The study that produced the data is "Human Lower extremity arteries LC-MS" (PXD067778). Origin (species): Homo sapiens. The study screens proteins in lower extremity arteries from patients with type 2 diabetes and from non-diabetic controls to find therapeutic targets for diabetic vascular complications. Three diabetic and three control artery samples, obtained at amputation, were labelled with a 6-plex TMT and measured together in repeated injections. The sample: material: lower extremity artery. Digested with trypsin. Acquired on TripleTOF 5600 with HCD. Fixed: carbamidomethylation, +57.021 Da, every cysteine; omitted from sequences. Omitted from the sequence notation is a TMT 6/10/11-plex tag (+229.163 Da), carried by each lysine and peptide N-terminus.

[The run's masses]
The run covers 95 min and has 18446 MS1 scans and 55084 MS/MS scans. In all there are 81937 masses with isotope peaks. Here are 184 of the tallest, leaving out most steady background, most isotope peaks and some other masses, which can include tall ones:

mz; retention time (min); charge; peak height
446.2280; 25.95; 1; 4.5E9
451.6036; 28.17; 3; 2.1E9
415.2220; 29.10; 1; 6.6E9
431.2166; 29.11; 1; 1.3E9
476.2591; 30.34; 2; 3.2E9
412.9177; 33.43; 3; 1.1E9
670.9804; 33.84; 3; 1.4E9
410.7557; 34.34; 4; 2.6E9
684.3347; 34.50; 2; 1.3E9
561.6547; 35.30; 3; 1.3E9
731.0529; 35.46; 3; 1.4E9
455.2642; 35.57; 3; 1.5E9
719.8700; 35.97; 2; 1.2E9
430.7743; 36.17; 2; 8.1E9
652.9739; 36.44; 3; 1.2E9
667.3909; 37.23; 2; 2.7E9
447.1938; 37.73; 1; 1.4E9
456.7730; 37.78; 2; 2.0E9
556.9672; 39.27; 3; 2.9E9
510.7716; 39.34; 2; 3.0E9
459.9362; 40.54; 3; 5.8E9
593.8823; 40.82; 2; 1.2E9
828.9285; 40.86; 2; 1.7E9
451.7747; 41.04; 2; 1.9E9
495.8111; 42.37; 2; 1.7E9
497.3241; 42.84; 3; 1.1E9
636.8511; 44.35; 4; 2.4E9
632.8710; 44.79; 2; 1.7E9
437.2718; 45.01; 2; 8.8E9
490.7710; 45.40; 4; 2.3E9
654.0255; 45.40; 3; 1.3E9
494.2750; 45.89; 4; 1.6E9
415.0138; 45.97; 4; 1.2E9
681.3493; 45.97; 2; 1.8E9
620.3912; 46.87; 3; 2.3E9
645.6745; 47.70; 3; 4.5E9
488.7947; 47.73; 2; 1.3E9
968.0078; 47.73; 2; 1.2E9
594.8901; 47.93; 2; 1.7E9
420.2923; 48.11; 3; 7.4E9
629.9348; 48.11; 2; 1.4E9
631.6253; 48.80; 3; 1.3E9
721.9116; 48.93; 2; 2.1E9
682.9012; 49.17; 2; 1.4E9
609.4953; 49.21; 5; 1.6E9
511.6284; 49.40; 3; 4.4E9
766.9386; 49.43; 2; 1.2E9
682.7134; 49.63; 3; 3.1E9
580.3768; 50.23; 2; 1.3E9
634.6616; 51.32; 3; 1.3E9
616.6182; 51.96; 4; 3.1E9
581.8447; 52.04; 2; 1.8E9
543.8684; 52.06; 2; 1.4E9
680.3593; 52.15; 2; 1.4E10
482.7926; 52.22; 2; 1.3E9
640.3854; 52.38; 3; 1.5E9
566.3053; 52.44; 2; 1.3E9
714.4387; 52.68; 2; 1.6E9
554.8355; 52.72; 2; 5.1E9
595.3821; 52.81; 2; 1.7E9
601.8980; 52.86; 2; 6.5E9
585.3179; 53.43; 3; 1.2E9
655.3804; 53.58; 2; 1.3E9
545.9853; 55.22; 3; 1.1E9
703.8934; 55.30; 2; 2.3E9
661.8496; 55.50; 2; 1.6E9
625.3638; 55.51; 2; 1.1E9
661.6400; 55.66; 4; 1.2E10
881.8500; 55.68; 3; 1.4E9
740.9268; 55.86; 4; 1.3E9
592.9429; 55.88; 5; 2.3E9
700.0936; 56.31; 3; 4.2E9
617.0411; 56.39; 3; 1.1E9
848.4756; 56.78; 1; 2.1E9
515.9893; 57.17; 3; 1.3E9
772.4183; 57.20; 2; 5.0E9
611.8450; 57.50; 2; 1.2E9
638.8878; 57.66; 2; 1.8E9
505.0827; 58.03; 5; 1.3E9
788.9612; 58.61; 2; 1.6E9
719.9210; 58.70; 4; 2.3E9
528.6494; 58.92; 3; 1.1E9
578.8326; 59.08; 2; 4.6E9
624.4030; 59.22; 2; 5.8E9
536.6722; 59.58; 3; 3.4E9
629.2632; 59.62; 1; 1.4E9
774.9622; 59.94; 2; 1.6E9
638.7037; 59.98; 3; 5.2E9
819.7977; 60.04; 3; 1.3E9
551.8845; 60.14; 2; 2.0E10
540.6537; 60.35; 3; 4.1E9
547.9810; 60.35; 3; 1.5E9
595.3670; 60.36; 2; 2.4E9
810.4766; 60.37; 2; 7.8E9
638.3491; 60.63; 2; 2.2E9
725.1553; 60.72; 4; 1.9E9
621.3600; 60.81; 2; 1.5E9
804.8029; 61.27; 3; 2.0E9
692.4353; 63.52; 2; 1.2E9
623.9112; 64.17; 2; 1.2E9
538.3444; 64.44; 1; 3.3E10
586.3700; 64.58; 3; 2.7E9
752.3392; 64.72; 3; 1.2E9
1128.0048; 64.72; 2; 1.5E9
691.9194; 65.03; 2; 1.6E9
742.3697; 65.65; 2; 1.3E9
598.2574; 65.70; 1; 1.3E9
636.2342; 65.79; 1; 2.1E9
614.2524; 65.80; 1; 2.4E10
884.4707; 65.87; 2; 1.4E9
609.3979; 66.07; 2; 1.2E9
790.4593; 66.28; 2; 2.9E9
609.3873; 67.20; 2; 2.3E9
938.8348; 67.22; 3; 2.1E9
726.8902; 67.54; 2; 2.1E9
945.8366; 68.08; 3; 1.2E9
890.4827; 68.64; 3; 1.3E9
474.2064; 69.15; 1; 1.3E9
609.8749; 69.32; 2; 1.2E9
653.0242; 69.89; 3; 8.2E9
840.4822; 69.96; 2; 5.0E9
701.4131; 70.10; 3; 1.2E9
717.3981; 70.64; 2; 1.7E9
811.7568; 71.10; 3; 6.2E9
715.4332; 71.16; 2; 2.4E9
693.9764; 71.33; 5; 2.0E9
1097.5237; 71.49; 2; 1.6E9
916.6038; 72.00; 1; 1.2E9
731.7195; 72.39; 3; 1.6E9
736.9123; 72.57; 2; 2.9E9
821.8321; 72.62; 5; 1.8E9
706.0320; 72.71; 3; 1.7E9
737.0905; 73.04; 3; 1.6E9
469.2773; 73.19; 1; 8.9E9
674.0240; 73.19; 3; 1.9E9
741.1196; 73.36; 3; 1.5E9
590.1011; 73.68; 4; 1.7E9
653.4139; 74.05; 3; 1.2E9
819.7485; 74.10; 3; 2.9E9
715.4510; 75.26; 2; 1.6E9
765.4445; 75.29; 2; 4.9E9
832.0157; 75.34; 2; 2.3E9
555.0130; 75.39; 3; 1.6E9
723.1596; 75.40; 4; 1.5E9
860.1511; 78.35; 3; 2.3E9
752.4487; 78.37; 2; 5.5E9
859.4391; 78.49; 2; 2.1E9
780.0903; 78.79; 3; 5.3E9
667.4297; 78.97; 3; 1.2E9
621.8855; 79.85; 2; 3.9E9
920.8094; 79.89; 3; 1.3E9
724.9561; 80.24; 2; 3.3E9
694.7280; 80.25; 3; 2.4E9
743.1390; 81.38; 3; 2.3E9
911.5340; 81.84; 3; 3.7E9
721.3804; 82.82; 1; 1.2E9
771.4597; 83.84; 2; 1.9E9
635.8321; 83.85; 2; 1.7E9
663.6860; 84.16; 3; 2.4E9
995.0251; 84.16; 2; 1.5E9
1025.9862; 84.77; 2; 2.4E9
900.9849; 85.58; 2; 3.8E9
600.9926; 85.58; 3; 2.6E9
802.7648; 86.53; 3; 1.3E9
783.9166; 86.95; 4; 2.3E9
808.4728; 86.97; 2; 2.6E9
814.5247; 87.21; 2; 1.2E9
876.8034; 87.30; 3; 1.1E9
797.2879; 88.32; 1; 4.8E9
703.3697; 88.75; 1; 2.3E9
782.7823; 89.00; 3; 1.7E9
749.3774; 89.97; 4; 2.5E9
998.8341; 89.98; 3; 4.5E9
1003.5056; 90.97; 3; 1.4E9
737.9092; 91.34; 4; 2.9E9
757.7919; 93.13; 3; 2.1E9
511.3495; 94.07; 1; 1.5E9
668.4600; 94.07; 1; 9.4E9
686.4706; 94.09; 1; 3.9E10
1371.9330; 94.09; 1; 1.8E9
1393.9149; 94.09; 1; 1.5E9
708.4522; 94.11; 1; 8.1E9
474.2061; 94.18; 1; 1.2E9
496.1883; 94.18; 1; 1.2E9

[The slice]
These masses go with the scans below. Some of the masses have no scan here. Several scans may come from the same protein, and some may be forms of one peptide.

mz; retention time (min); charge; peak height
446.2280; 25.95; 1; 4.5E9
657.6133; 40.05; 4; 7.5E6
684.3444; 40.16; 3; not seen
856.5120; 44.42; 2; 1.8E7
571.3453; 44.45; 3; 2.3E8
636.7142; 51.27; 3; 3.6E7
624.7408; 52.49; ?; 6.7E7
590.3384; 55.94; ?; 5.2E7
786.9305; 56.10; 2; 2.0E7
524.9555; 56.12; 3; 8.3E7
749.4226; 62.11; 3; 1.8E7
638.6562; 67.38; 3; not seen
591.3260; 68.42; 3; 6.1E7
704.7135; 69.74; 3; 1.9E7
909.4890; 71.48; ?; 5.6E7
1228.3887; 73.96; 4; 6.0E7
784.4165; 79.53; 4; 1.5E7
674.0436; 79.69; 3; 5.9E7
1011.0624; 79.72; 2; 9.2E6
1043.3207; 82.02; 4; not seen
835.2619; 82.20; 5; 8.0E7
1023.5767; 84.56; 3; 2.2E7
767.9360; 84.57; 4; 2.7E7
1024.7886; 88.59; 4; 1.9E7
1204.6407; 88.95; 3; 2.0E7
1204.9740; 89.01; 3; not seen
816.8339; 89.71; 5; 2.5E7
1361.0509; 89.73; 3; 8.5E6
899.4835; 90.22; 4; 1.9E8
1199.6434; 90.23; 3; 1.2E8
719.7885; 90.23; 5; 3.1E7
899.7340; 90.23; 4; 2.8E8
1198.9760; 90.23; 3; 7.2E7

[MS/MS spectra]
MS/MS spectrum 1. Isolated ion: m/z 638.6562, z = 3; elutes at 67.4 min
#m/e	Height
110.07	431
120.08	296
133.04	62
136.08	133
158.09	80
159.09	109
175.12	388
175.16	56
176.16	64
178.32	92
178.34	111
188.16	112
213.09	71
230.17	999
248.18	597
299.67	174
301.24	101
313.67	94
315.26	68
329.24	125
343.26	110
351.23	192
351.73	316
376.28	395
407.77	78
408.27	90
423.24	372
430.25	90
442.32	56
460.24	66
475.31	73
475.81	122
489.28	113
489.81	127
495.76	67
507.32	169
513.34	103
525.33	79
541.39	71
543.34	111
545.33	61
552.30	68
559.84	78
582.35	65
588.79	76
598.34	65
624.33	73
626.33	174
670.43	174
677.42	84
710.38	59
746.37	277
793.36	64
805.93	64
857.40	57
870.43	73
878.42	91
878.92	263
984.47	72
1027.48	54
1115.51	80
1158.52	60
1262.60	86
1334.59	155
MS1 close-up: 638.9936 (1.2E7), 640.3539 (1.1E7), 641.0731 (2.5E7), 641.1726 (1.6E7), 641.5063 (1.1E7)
Peptide: no reliable match

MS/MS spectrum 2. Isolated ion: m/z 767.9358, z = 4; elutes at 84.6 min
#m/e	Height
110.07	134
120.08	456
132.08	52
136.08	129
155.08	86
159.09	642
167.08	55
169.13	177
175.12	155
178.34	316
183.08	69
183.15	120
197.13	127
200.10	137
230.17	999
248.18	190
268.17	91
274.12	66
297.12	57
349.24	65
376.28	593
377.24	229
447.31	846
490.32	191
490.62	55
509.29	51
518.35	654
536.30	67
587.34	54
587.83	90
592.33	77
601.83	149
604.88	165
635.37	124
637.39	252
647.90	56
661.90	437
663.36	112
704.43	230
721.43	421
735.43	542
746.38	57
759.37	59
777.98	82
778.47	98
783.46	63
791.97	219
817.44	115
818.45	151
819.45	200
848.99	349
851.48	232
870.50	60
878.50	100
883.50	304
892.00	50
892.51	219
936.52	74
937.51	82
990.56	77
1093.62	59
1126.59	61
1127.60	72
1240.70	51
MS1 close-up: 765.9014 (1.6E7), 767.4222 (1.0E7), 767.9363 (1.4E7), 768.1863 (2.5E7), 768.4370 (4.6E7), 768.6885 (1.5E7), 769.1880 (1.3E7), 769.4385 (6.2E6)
Peptide: FLFVDKNFINSPVAQADWAAK
Match probability: 99%
From: Myosin-11 (MYH11, P35749)
Ion assignments:
y1	376.28
y2	447.31
y3	518.35
y4	704.43
y5	819.45
b1	377.24
b2	490.32
b3	637.39
b5	851.48
b6^2	604.88
b7^2	661.90
b8^2	735.43
b9^2	791.97
b10^2	848.99
b11^2	892.51
b13^2	990.56
b9-17^2	783.46
b11-18^2	883.50
a1	349.24
int. PV-28	169.13
int. PV	197.13
int. AQ	200.10
int. PVA	268.17
immonium F	120.08
immonium W	159.09
cleaved tag	230.17

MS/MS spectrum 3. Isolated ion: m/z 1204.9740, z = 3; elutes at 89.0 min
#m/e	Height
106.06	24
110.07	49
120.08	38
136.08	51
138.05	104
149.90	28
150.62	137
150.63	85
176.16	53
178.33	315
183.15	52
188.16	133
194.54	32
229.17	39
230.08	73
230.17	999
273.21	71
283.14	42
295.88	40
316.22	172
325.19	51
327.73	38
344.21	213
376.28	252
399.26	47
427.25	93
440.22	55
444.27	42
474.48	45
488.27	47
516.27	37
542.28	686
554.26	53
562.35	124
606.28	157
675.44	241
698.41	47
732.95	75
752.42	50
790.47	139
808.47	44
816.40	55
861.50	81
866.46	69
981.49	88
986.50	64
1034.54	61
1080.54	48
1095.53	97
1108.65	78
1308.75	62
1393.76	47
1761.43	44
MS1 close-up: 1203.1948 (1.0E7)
Peptide: NM(ox)DPLNDNVTSLLNASSDKFVADLWK with an M+2 precursor
Match probability: 75%
Not ruled out: NM(ox)DPLNDNVTSLLN(deam)ASSDKFVADLWK with an M+1 precursor (confidence 5%); NM(ox)DPLNDN(deam)VTSLLNASSDKFVADLWK with an M+1 precursor (confidence 5%)
From: Myosin-11 (MYH11, P35749)
Ion assignments (best match):
y1	376.28
y2	562.35
y3	675.44
y4	790.47
y5	861.50
y8^2	732.95
b1	344.21
b3	606.28
b2-64	427.25
b3-64	542.28
b5-64	752.42
b6-64	866.46
b7-64	981.49
b8-64	1095.53
a1	316.22
int. PLN	325.19
int. DPLN	440.22
int. PLNDN	554.26
immonium F	120.08
cleaved tag	230.17

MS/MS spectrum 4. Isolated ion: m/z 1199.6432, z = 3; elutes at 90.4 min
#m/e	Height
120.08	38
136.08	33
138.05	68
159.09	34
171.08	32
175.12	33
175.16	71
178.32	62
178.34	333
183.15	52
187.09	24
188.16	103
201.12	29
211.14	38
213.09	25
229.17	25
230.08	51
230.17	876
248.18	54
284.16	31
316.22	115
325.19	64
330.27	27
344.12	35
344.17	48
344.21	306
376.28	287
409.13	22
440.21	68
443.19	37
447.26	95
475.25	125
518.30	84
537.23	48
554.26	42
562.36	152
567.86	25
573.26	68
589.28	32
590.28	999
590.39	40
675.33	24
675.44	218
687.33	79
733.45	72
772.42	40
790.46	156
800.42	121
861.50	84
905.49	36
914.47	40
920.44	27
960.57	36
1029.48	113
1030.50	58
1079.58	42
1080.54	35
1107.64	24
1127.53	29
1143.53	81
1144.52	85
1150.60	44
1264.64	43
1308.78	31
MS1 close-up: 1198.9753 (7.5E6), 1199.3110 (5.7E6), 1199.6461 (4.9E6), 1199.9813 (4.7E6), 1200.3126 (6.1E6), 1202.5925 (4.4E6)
Peptide: NMDPLNDNVTSLLNASSDKFVADLWK with an M+2 precursor
Match probability: 95%
From: Myosin-11 (MYH11, P35749)
Ion assignments:
y1	376.28
y2	562.36
y3	675.44
y4	790.46
y5	861.50
y6	960.57
y7	1107.64
b1	344.21
b2	475.25
b3	590.28
b4	687.33
b5	800.42
b6	914.47
b7	1029.48
b8	1143.53
b3-17	573.26
a1	316.22
a2	447.26
a5	772.42
int. PL-28	183.15
int. VT	201.12
int. PL	211.14
int. DP	213.09
int. ND	230.08
int. PLN	325.19
int. NDN	344.12
int. DPLN	440.21
int. NDNV	443.19
int. PLNDN	554.26
immonium F	120.08
immonium W	159.09
cleaved tag	230.17
b8 iso1	1144.52

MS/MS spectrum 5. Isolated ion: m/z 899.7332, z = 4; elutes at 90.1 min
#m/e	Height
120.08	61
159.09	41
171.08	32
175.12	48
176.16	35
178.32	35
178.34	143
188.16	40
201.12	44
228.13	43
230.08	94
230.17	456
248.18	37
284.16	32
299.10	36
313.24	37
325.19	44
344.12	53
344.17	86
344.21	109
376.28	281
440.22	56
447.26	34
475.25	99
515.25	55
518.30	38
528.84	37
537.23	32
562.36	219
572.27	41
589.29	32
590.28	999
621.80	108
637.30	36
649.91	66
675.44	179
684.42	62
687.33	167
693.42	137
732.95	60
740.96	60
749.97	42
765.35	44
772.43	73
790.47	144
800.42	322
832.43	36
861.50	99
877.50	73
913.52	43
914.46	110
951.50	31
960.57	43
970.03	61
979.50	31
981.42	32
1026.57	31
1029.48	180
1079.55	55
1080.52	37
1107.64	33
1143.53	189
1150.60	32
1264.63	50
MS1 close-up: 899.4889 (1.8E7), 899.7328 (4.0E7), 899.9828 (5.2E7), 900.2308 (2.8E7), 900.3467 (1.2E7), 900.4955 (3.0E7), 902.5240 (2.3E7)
Peptide: NMDPLNDNVTSLLNASSDKFVADLWK with an M+1 precursor
Match probability: 98%
From: Myosin-11 (MYH11, P35749)
Ion assignments:
y1	376.28
y2	562.36
y3	675.44
y4	790.47
y5	861.50
y6	960.57
y7	1107.64
y8^2	732.95
y11^2	877.50
y13^2	970.03
y14^2	1026.57
b1	344.21
b2	475.25
b3	590.28
b4	687.33
b5	800.42
b6	914.46
b7	1029.48
b8	1143.53
b3-18	572.27
a2	447.26
int. VT	201.12
int. LN	228.13
int. ND	230.08
int. PLN	325.19
int. NDN	344.12
int. DPLN	440.22
immonium F	120.08
immonium W	159.09
cleaved tag	230.17

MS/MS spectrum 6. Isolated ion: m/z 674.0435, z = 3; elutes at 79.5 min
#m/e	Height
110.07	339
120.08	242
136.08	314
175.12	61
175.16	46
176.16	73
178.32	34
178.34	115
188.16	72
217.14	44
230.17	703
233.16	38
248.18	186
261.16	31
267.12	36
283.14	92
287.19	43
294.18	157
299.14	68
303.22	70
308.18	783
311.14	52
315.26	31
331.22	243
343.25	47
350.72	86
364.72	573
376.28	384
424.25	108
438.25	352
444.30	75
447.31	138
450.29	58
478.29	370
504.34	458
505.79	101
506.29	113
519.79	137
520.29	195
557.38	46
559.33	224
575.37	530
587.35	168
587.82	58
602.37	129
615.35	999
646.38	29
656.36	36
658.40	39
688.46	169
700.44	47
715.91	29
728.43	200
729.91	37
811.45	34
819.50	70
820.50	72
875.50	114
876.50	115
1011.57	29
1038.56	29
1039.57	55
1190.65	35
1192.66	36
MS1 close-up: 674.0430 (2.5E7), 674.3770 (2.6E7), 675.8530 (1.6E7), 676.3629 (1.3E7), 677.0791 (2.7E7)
Peptide: TFHIFYYMIAGAK
Match probability: 99%
From: Myosin-11 (MYH11, P35749)
Ion assignments:
y1	376.28
y2	447.31
y3	504.34
y4	575.37
y5	688.46
y6	819.50
b1	331.22
b2	478.29
b3	615.35
b3^2	308.18
b4	728.43
b4^2	364.72
b5	875.50
b5^2	438.25
b6	1038.56
b6^2	519.79
a1	303.22
a2	450.29
a3	587.35
a4	700.44
int. IF-28	233.16
int. IF	261.16
int. FY-28	283.14
int. FY	311.14
immonium H	110.07
immonium F	120.08
immonium Y	136.08
cleaved tag	230.17
y6 iso1	820.50
b5 iso1	876.50

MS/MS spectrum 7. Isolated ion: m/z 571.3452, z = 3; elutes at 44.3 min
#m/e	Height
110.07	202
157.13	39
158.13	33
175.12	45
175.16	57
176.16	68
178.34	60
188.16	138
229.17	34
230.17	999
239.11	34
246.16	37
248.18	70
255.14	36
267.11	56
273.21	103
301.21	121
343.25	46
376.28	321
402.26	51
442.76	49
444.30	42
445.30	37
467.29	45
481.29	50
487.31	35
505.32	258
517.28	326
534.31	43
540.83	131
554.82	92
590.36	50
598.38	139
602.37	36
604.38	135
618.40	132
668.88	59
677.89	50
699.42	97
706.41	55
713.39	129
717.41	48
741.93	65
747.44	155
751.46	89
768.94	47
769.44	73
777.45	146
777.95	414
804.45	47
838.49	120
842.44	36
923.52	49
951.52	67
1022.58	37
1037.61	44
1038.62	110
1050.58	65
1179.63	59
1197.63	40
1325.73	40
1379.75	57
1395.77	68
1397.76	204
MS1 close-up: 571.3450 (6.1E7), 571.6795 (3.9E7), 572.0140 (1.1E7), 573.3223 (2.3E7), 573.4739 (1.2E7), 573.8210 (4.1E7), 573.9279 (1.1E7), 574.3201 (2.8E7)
Peptide: ATDKSFVEK
Match probability: 99%
From: Myosin-11 (MYH11, P35749) (or a close relative)
Ion assignments:
y1	376.28
y2	505.32
y4	751.46
y5	838.49
y6^2	598.38
y8^2	706.41
b1	301.21
b2	402.26
b3	517.28
b5^2	481.29
b6^2	554.82
b8^2	668.88
y2-18	487.31
a1	273.21
cleaved tag	230.17

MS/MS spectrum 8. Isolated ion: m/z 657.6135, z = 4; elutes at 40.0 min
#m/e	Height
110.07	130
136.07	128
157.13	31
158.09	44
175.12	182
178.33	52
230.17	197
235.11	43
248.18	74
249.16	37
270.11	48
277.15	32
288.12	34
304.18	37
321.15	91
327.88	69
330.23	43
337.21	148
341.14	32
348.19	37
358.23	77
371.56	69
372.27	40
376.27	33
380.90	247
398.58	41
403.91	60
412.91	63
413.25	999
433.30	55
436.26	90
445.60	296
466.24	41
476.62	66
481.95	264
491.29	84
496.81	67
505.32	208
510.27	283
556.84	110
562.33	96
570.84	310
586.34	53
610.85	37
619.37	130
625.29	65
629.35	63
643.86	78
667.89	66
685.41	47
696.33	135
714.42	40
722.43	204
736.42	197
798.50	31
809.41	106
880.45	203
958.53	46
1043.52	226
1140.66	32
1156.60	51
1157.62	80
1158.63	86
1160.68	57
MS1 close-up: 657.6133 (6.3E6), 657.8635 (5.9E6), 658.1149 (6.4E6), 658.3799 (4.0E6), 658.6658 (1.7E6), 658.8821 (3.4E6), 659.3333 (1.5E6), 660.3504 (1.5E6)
Peptide: KRHEMPPHIYAIADTAYR
Match probability: 99%
From: Myosin-11 (MYH11, P35749)
Ion assignments:
y1	175.12
y4	510.27
y5	625.29
y6	696.33
y7	809.41
y8	880.45
y9	1043.52
y10	1156.60
b2^2	372.27
b4^2	505.32
b4^3	337.21
b5	1140.66
b5^2	570.84
b5^3	380.90
b6^2	619.37
b6^3	413.25
b7^2	667.89
b7^3	445.60
b8^2	736.42
b8^3	491.29
y1-17	158.09
y2-17	321.15
b4-17^2	496.81
b5-17^2	562.33
b6-17^2	610.85
int. YA	235.11
int. IY-28	249.16
int. ADT-18	270.11
int. IY	277.15
int. ADT	288.12
int. IYA	348.19
immonium H	110.07
immonium Y	136.07
cleaved tag	230.17
Probably mixed in: QVEVLTNQR (2+, m/z 658.38): b3 586.34, b4 685.41, b5 798.50, y8 958.53

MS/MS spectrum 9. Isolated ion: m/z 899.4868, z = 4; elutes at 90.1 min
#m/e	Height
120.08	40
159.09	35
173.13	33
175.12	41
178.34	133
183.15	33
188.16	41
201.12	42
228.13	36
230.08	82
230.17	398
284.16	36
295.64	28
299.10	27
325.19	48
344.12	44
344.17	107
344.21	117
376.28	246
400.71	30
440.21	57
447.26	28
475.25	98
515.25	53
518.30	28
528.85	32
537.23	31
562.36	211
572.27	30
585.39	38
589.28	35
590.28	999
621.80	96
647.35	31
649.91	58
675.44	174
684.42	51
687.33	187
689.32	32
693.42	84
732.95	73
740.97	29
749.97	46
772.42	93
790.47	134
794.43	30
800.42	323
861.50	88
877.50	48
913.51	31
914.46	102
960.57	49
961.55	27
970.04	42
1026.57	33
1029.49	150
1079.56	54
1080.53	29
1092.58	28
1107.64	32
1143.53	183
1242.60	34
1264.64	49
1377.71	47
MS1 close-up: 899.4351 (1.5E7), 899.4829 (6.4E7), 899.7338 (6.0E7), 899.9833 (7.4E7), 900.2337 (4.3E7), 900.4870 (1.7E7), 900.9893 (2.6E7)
Peptide: NMDPLNDNVTSLLNASSDKFVADLWK
Match probability: 99%
From: Myosin-11 (MYH11, P35749)
Ion assignments:
y1	376.28
y2	562.36
y3	675.44
y4	790.47
y5	861.50
y6	960.57
y7	1107.64
y8^2	732.95
y11^2	877.50
y13^2	970.04
y14^2	1026.57
b1	344.21
b2	475.25
b3	590.28
b4	687.33
b5	800.42
b6	914.46
b7	1029.49
b8	1143.53
b9	1242.60
b3-18	572.27
a2	447.26
a5	772.42
int. VT-28	173.13
int. VT	201.12
int. LN	228.13
int. ND	230.08
int. PLN	325.19
int. NDN	344.12
int. DPLN	440.21
int. SSDK	647.35
immonium F	120.08
immonium W	159.09
cleaved tag	230.17

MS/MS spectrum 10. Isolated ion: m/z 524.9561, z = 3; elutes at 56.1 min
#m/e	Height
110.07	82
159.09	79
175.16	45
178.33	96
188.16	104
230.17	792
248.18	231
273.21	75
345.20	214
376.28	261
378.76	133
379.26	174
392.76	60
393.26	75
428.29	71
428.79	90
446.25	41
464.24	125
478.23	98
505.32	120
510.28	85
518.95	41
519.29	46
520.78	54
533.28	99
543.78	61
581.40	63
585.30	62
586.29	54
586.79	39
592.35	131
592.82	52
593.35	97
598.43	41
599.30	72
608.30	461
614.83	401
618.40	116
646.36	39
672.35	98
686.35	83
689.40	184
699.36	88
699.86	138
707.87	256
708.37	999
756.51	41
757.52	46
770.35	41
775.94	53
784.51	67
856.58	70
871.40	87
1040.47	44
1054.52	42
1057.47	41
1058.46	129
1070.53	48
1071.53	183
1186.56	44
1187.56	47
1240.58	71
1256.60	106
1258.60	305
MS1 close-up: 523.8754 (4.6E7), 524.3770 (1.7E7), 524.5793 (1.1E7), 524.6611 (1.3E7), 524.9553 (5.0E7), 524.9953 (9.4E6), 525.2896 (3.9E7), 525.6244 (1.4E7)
Peptide: DTSITGELEK and a sodium ion in place of a proton (+21.982 Da), position not fixed by the fragments
Match probability: 90%
From: Myosin-11 (MYH11, P35749)
Ion assignments:
y1	376.28
y2	505.32
y3	618.40
y9^2	614.83
b1	345.20
b2	446.25
b3	533.28
b4	646.36
parent-18^3	518.95
cleaved tag	230.17
parent-18^3 iso1	519.29

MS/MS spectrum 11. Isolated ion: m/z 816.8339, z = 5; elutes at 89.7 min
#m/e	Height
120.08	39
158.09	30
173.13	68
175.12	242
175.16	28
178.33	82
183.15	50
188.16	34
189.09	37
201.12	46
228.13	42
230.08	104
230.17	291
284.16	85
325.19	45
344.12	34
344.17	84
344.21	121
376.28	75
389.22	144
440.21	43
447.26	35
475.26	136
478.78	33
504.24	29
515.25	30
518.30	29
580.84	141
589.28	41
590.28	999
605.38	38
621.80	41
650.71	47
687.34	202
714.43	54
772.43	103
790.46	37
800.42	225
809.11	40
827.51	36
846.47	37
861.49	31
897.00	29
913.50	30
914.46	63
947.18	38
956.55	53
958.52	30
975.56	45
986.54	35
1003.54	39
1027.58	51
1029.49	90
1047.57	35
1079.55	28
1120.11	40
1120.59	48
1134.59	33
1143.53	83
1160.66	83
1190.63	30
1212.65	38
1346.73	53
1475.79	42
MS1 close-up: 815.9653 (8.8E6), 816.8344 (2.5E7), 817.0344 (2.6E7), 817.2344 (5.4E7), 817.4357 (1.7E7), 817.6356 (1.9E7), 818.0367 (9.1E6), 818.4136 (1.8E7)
Against scan 9, the neutral mass is about 485.22 Da heavier. Shared peaks include scan 9's b1, b2, b3, b4, b5, b6, b7 and b8. Shifted by that mass, divided by the ion's charge: scan 9's y1 to 861.49 (y5 here), y2 to 1047.57 (y6 here), y3 to 1160.66 (y7 here), y5 to 1346.73 (y9 here), y8^2 to 975.56 (y12^2 here).
Peptide: NMDPLNDNVTSLLNASSDKFVADLWKDVDR
Match probability: 99%
From: Myosin-11 (MYH11, P35749)
Ion assignments:
y1	175.12
y3	389.22
y4	504.24
y5	861.49
y6	1047.57
y7	1160.66
y7^2	580.84
y9	1346.73
y12^2	975.56
y12^3	650.71
y15^2	1120.11
y17^2	1212.65
y18^3	846.47
b1	344.21
b2	475.26
b3	590.28
b4	687.34
b5	800.42
b6	914.46
b7	1029.49
b8	1143.53
y1-17	158.09
a2	447.26
int. VT-28	173.13
int. TS	189.09
int. VT	201.12
int. LN	228.13
int. ND	230.08
int. PLN	325.19
int. NDN	344.12
int. DPLN	440.21
immonium F	120.08
cleaved tag	230.17

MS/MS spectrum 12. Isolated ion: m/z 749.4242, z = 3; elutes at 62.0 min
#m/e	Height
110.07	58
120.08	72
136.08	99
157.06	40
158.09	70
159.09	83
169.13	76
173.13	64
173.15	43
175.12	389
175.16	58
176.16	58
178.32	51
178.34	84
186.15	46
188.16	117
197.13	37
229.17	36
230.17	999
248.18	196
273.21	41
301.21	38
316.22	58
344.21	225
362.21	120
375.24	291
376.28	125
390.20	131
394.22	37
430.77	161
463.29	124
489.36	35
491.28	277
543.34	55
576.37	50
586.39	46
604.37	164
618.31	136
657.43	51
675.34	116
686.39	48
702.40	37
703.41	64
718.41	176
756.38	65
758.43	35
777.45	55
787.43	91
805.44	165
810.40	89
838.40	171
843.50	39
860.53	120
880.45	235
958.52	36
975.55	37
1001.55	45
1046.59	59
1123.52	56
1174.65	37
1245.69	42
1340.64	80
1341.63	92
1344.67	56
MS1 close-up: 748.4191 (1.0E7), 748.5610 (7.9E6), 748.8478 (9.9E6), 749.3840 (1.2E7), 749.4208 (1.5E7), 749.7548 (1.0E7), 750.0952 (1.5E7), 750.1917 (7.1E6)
Peptide: NFINSPVAQADWAAKR
Match probability: 99%
From: Myosin-11 (MYH11, P35749)
Ion assignments:
y1	175.12
y5	860.53
y5^2	430.77
y6	975.55
y7	1046.59
y8	1174.65
y9	1245.69
b1	344.21
b2	491.28
b3	604.37
b4	718.41
b5	805.44
y1-17	158.09
y3-17	586.39
y4-17	657.43
y5-17	843.50
b5-18	787.43
a1	316.22
a2	463.29
a3	576.37
a5	777.45
immonium F	120.08
immonium W	159.09
cleaved tag	230.17

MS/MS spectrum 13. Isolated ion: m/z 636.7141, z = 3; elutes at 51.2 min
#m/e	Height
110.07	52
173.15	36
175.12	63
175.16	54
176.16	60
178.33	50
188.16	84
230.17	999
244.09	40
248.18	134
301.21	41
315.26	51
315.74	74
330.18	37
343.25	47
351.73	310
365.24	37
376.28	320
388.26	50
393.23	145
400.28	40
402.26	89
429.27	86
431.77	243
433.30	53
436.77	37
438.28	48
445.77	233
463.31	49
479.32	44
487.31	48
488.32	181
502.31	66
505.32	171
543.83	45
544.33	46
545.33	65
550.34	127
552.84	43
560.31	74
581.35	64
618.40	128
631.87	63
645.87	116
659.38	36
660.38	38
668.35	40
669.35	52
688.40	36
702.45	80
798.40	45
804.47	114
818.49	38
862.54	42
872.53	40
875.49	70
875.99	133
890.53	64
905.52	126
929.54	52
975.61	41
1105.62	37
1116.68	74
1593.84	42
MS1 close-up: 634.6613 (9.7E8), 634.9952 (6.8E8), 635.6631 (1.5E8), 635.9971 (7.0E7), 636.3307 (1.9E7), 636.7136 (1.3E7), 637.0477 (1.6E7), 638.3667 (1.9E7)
Against scan 10, the neutral mass is about 335.27 Da heavier. The peaks in common include scan 10's y1, y2 and y3.
Peptide: KDTSITGELEK
Match probability: 99%
From: Myosin-11 (MYH11, P35749)
Ion assignments:
y1	376.28
y2	505.32
y3	618.40
y5	804.47
y6	905.52
b2^2	351.73
b3^2	402.26
b4	890.53
b4^2	445.77
b5^2	502.31
b6^2	552.84
b7^2	581.35
b8^2	645.87
y2-18	487.31
b4-18	872.53
b4-18^2	436.77
b6-18^2	543.83
a4	862.54
cleaved tag	230.17
b6-18^2 iso1	544.33

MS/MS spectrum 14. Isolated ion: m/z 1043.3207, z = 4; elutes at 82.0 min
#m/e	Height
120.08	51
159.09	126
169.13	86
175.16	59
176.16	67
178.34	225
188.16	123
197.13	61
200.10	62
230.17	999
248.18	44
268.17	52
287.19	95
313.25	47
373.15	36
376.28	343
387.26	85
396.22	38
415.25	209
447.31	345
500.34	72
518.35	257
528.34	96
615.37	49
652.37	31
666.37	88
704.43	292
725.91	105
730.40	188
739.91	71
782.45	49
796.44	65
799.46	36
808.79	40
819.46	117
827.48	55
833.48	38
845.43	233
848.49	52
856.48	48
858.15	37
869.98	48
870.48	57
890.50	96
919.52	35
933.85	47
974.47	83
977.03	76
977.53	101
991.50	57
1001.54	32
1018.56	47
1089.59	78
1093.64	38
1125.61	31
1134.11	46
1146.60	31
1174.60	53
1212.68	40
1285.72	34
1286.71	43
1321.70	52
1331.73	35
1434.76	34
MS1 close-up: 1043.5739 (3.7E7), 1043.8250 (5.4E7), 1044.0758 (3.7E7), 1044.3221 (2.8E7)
Against scan 2, this peptide measures about 1101.54 Da heavier. Recurring here: that scan's y1, y2, y3, y4 and y5. Moved by the same mass, divided by the ion's charge: scan 2's b7^2 to 1212.68 (b15^2 here).
Peptide: GQLSDDEKFLFVDKNFINSPVAQADWAAK
Match probability: 99%
From: Myosin-11 (MYH11, P35749)
Ion assignments:
y1	376.28
y2	447.31
y3	518.35
y4	704.43
y5	819.46
y6	890.50
y7	1018.56
y8	1089.59
y10	1285.72
b1	287.19
b2	415.25
b3	528.34
b4	615.37
b5	730.40
b6	845.43
b7	974.47
b8	1331.73
b8^2	666.37
b9^2	739.91
b10^2	796.44
b11^2	869.98
b12^2	919.52
b13^2	977.03
b15^2	1212.68
b15^3	808.79
y7-17	1001.54
a2	387.26
a3	500.34
int. PV-28	169.13
int. PV	197.13
int. AQ	200.10
int. PVA	268.17
int. ADW	373.15
int. PVAQ	396.22
immonium F	120.08
immonium W	159.09
cleaved tag	230.17
b11^2 iso1	870.48
b13^2 iso1	977.53

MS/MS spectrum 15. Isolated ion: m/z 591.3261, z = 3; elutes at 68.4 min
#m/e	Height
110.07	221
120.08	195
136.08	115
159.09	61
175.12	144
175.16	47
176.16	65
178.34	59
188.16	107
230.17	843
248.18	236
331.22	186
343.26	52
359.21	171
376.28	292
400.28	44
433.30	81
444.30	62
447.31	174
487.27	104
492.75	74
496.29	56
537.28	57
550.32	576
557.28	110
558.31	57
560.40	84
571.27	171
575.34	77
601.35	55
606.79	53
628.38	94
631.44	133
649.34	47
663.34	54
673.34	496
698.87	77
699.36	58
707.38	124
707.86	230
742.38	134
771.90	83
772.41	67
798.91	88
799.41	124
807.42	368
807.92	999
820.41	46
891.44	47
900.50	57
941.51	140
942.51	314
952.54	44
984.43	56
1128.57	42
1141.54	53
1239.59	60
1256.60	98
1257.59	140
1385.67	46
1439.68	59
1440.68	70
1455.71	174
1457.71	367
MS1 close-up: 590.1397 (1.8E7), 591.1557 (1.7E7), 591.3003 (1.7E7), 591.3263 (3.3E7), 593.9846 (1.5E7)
Peptide: EQADFAVEALAK, carrying a sodium ion in place of a proton (+21.982 Da) at an undetermined site
Match probability: 90%
From: Myosin-11 (MYH11, P35749) (or a close relative)
Ion assignments:
y1	376.28
y2	447.31
y3	560.40
y4	631.44
y8^2	550.32
y11^2	707.38
b1	359.21
b2	487.27
b3	558.31
b4	673.34
b5	820.41
b6	891.44
b8	1141.54
y11-17^2	698.87
a1	331.22
immonium F	120.08
cleaved tag	230.17

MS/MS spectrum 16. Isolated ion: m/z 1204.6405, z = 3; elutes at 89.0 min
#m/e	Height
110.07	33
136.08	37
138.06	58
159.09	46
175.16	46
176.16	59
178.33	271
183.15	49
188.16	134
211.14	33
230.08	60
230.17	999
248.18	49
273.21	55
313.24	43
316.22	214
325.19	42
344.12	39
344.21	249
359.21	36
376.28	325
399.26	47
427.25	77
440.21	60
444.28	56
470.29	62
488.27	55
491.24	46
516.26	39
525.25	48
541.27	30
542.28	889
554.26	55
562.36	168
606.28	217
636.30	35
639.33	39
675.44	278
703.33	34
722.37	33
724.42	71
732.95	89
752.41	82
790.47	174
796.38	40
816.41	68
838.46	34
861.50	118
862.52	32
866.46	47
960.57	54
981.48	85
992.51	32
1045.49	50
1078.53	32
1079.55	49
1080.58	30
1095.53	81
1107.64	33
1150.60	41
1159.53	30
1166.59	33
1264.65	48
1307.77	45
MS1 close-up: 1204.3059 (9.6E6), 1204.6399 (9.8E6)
Peptide: NM(ox)DPLNDNVTSLLNASSDKFVADLWK with an M+1 precursor
Match probability: 95%
From: Myosin-11 (MYH11, P35749)
Ion assignments:
y1	376.28
y2	562.36
y3	675.44
y4	790.47
y5	861.50
y6	960.57
y7	1107.64
y8^2	732.95
b1	344.21
b2	491.24
b3	606.28
b4	703.33
b5	816.41
b7	1045.49
b8	1159.53
b2-64	427.25
b3-64	542.28
b4-64	639.33
b5-64	752.41
b6-64	866.46
b7-64	981.48
b8-64	1095.53
a1	316.22
int. PLN	325.19
int. NDN	344.12
int. DPLN	440.21
int. PLNDN	554.26
immonium W	159.09
cleaved tag	230.17

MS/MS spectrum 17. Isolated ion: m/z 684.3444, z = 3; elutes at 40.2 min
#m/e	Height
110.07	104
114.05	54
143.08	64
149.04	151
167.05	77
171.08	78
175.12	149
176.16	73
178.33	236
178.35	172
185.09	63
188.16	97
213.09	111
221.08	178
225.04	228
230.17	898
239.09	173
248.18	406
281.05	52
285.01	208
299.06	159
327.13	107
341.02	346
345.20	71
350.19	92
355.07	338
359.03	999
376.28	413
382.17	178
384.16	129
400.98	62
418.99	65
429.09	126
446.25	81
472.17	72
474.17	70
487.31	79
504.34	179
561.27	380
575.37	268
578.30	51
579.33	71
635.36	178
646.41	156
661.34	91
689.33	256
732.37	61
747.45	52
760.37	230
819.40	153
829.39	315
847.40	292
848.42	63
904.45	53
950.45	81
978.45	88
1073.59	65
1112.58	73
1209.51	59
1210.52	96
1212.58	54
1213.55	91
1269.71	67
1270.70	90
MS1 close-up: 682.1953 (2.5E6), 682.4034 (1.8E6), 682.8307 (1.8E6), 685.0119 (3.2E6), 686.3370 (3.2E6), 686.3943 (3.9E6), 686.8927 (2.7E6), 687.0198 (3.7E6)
Peptide: N(deam)TDQASMPDNTAAQK
Match probability: 99%
From: Myosin-11 (MYH11, P35749) (or a close relative)
Ion assignments:
y1	376.28
y2	504.34
y3	575.37
y4	646.41
y5	747.45
y8	1073.59
b1	345.20
b2	446.25
b3	561.27
b4	689.33
b5	760.37
b6	847.40
b7	978.45
y2-17	487.31
b6-18	829.39
a4	661.34
a5	732.37
a6	819.40
a7	950.45
int. PDN	327.13
cleaved tag	230.17

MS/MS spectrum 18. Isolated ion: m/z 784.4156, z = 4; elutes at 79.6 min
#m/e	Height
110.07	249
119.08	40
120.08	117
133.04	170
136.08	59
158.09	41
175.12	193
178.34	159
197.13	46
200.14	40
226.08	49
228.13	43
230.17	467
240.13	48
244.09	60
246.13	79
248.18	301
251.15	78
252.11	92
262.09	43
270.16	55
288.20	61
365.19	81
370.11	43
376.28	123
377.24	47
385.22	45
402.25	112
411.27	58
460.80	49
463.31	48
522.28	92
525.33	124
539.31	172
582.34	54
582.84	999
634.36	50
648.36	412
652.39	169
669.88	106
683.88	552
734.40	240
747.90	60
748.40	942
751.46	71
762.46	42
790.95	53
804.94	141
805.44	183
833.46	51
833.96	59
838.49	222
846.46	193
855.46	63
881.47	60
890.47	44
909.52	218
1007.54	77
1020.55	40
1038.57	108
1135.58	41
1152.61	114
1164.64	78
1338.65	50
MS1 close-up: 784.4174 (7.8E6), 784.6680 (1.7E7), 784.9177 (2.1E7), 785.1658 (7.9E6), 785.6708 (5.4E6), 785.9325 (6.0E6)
Peptide: FSKVEDMAELTCLNEASVLHNLR
Match probability: 99%
From: Myosin-11 (MYH11, P35749)
Ion assignments:
y1	175.12
y2	288.20
y3	402.25
y4	539.31
y4^2	270.16
y5	652.39
y6	751.46
y7	838.49
y8	909.52
y9	1038.57
y10	1152.61
b1	377.24
b3^2	411.27
b4^2	460.80
b5^2	525.33
b6^2	582.84
b7^2	648.36
b8^2	683.88
b9^2	748.40
b10^2	804.94
b11^2	855.46
y1-17	158.09
y3-17	385.22
y4-17	522.28
y9-18	1020.55
y10-17	1135.58
b11-18^2	846.46
int. LN-28	200.14
int. NE-18	226.08
int. LN	228.13
int. NE	244.09
int. LH	251.15
int. HN	252.11
int. TC	262.09
int. LHN	365.19
immonium H	110.07
immonium F	120.08
immonium C(cam)	133.04
cleaved tag	230.17
b10^2 iso1	805.44

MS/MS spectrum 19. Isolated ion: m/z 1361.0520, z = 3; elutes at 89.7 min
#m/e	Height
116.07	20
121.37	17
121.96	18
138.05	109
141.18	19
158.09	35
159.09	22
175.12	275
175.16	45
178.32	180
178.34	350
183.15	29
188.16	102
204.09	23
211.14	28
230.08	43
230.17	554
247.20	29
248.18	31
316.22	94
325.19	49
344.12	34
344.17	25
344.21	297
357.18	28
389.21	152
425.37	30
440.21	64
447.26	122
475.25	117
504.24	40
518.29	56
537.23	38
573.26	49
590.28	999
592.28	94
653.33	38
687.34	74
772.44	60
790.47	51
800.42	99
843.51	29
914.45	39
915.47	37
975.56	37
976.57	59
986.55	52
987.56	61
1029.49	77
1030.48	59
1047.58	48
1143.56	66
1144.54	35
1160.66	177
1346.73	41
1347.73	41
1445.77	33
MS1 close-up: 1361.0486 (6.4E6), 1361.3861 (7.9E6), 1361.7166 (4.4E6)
Peptide: NMDPLNDNVTSLLNASSDKFVADLWKDVDR with an M+1 precursor
Match probability: 95%
From: Myosin-11 (MYH11, P35749)
Ion assignments:
y1	175.12
y3	389.21
y4	504.24
y6	1047.58
y7	1160.66
y9	1346.73
y12^2	975.56
b1	344.21
b2	475.25
b3	590.28
b4	687.34
b5	800.42
b7	1029.49
y1-17	158.09
b3-17	573.26
a1	316.22
a2	447.26
int. PL-28	183.15
int. PL	211.14
int. ND	230.08
int. PLN	325.19
int. NDN	344.12
int. DPLN	440.21
int. PLNDNV	653.33
immonium W	159.09
cleaved tag	230.17
y9 iso1	1347.73

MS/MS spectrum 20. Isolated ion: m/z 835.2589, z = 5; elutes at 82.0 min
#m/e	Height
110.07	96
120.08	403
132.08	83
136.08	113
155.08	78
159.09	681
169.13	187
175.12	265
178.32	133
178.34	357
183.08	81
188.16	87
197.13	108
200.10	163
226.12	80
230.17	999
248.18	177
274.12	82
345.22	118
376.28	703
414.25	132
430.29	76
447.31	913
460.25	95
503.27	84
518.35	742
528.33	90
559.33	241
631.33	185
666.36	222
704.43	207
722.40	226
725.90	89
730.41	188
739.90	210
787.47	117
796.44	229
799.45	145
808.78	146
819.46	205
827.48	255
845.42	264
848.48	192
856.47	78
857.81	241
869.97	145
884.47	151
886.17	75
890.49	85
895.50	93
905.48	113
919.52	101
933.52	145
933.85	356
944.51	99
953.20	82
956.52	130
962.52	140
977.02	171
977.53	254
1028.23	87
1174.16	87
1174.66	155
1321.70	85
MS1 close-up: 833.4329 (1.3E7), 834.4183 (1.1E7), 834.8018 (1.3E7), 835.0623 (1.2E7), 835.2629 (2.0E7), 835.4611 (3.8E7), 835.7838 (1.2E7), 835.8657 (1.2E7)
Peptide: GQLSDDEKFLFVDKNFIN(deam)SPVAQADWAAK with an M+1 precursor
Match probability: 35%
Not ruled out: GQLSDDEKFLFVDKN(deam)FINSPVAQADWAAK with an M+1 precursor (confidence 25%); GQLSDDEKFLFVDKNFINSPVAQADWAAK with an M+2 precursor (confidence 20%)
From: Myosin-11 (MYH11, P35749)
Ion assignments (best match):
y1	376.28
y2	447.31
y3	518.35
y4	704.43
y5	819.46
y6	890.49
b3	528.33
b6	845.42
b8^2	666.36
b9^2	739.90
b10^2	796.44
b11^2	869.97
b12^2	919.52
b13^2	977.02
b15^3	808.78
b16^3	857.81
b17^3	895.50
b18^3	933.85
b21^3	1028.23
y2-17	430.29
int. PV-28	169.13
int. PV	197.13
int. AQ	200.10
immonium F	120.08
immonium W	159.09
cleaved tag	230.17
b13^2 iso1	977.53

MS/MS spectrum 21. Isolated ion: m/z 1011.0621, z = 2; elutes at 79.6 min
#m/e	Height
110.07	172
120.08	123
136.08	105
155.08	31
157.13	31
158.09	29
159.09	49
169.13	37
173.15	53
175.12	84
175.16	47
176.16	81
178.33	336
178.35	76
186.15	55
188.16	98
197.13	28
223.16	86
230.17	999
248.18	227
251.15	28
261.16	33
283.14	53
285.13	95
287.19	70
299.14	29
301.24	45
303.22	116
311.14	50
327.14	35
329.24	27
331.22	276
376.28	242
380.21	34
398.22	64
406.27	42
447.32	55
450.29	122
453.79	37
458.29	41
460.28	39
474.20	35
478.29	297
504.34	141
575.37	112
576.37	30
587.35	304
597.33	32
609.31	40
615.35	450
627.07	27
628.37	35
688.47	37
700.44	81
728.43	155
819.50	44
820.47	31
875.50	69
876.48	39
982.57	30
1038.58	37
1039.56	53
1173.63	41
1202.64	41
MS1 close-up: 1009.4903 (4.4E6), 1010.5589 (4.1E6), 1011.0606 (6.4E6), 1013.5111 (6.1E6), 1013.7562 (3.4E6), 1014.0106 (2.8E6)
Peptide: TFHIFYYMIAGAK with an M+1 precursor
Match probability: 99%
From: Myosin-11 (MYH11, P35749)
Ion assignments:
y1	376.28
y2	447.32
y3	504.34
y4	575.37
y5	688.47
y6	819.50
y7	982.57
b1	331.22
b2	478.29
b3	615.35
b4	728.43
b5	875.50
b6	1038.58
b2-18	460.28
b3-18	597.33
a1	303.22
a2	450.29
a3	587.35
a4	700.44
int. HI-28	223.16
int. HI	251.15
int. IF	261.16
int. FY-28	283.14
int. FH	285.13
int. FY	311.14
int. YY	327.14
int. FHI	398.22
int. FYY	474.20
immonium H	110.07
immonium F	120.08
immonium Y	136.08
cleaved tag	230.17

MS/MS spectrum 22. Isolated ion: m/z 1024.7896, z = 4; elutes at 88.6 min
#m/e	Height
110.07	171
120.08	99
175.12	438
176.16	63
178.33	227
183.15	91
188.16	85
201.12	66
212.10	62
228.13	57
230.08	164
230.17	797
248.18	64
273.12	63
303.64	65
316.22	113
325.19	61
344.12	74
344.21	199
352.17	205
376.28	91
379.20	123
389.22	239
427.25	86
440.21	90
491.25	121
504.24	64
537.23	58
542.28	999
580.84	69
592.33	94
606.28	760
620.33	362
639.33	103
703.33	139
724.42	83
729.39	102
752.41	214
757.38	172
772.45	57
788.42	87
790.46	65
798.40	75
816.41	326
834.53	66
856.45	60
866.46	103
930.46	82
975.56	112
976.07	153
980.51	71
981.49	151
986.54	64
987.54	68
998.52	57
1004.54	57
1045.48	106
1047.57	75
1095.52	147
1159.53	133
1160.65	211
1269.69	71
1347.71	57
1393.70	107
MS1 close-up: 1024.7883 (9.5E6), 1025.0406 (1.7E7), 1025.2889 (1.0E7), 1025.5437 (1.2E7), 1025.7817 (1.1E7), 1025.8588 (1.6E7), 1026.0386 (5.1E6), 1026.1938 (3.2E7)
Compared with scan 11, the neutral mass is about 16.00 Da heavier. Recurring here: that scan's b1, y1, y3, y4, y7^2 and y12^2. Moved by the same mass: scan 11's b2 to 491.25, b3 to 606.28, b4 to 703.33, b5 to 816.41, b6 to 930.46.
Peptide: NM(ox)DPLNDNVTSLLNASSDKFVADLWKDVDR
Match probability: 99%
From: Myosin-11 (MYH11, P35749)
Ion assignments:
y1	175.12
y3	389.22
y4	504.24
y7^2	580.84
y12^2	975.56
b1	344.21
b2	491.25
b3	606.28
b4	703.33
b5	816.41
b6	930.46
b7	1045.48
b8	1159.53
y2-17	273.12
y11-17^2	788.42
b2-64	427.25
b3-64	542.28
b4-64	639.33
b5-64	752.41
b5-18	798.40
b6-64	866.46
b7-64	981.49
b8-64	1095.52
a1	316.22
int. PLN	325.19
int. NDN	344.12
int. DPLN	440.21
int. DLWK	772.45
immonium F	120.08
cleaved tag	230.17
y12^2 iso1	976.07

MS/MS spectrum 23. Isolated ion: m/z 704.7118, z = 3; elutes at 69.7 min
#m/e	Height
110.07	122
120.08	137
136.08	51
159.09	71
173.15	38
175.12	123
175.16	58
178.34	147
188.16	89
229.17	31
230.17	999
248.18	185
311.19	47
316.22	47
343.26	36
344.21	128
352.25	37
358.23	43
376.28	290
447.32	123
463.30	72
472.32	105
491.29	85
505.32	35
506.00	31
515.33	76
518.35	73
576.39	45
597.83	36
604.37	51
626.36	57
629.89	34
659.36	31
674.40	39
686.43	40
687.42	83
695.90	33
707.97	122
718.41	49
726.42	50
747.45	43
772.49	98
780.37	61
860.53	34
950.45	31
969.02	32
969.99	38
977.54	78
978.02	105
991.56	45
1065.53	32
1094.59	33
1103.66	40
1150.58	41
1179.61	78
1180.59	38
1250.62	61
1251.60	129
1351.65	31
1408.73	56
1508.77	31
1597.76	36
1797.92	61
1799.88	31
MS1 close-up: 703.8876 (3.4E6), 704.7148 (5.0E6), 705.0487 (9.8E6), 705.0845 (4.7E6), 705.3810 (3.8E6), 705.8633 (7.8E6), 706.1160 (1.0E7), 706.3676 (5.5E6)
Relative to scan 12, the neutral mass is about 134.14 Da lighter. Recurring here: scan 12's b1, b2, b3 and b4.
Peptide: NFINSPVAQADWAAK plus a sodium ion in place of a proton (+21.982 Da), site not determined
Match probability: 90%
From: Myosin-11 (MYH11, P35749)
Ion assignments:
y1	376.28
y2	447.32
y3	518.35
y12	1508.77
b1	344.21
b2	491.29
b3	604.37
b4	718.41
a1	316.22
immonium F	120.08
immonium W	159.09
cleaved tag	230.17

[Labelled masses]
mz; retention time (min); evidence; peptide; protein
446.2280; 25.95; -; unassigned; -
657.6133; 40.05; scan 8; KRHEMPPHIYAIADTAYR; MYH11
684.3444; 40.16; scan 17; N(deam)TDQASMPDNTAAQK; MYH11 (or a close relative)
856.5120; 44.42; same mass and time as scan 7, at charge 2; ATDKSFVEK; MYH11 (or a close relative)
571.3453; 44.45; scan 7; ATDKSFVEK; MYH11 (or a close relative)
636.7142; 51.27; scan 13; KDTSITGELEK; MYH11
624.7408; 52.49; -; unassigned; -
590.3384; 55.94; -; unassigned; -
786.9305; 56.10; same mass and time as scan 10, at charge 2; DTSITGELEK with a sodium ion in place of a proton (+21.982 Da) (unlocalised); MYH11
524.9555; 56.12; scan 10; DTSITGELEK and a sodium ion in place of a proton (+21.982 Da), position not fixed by the fragments; MYH11
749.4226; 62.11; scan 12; NFINSPVAQADWAAKR; MYH11
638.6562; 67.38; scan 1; unassigned; -
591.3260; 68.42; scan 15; EQADFAVEALAK and a sodium ion in place of a proton (+21.982 Da), position not fixed by the fragments; MYH11 (or a close relative)
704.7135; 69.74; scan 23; NFINSPVAQADWAAK + a sodium ion in place of a proton (+21.982 Da) (site open); MYH11
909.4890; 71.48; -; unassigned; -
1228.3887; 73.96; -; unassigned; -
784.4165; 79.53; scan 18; FSKVEDMAELTCLNEASVLHNLR; MYH11
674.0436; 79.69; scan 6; TFHIFYYMIAGAK; MYH11
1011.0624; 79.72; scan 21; TFHIFYYMIAGAK with an M+1 precursor; MYH11
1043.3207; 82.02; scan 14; GQLSDDEKFLFVDKNFINSPVAQADWAAK; MYH11
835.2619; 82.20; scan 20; GQLSDDEKFLFVDKNFIN(deam)SPVAQADWAAK with an M+1 precursor (uncertain); MYH11
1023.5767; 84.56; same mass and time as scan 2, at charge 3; FLFVDKNFINSPVAQADWAAK; MYH11
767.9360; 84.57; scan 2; FLFVDKNFINSPVAQADWAAK; MYH11
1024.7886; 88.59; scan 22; NM(ox)DPLNDNVTSLLNASSDKFVADLWKDVDR; MYH11
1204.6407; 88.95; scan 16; NM(ox)DPLNDNVTSLLNASSDKFVADLWK with an M+1 precursor; MYH11
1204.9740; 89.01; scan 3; NM(ox)DPLNDNVTSLLNASSDKFVADLWK with an M+2 precursor (uncertain); MYH11
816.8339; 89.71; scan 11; NMDPLNDNVTSLLNASSDKFVADLWKDVDR; MYH11
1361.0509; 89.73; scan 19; NMDPLNDNVTSLLNASSDKFVADLWKDVDR with an M+1 precursor; MYH11
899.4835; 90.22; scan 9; NMDPLNDNVTSLLNASSDKFVADLWK; MYH11
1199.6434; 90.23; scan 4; NMDPLNDNVTSLLNASSDKFVADLWK with an M+2 precursor; MYH11
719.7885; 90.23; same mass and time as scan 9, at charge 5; NMDPLNDNVTSLLNASSDKFVADLWK; MYH11
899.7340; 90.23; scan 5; NMDPLNDNVTSLLNASSDKFVADLWK with an M+1 precursor; MYH11
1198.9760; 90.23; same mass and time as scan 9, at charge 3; NMDPLNDNVTSLLNASSDKFVADLWK; MYH11

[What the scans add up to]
- Scans 2, 3, 4, 5, 6, 7, 8, 9, 10, 11, 12, 13, 14, 15, 16, 17, 18, 19, 20, 21, 22 and 23: 14 peptides of Myosin-11 (MYH11, P35749). These scans cover residues 5-34, 84-106, 146-163, 206-216, 280-292, 366-380, 415-426, 544-552 and 595-624 of its 1972 residues. 3 of the peptides could also come from a close relative.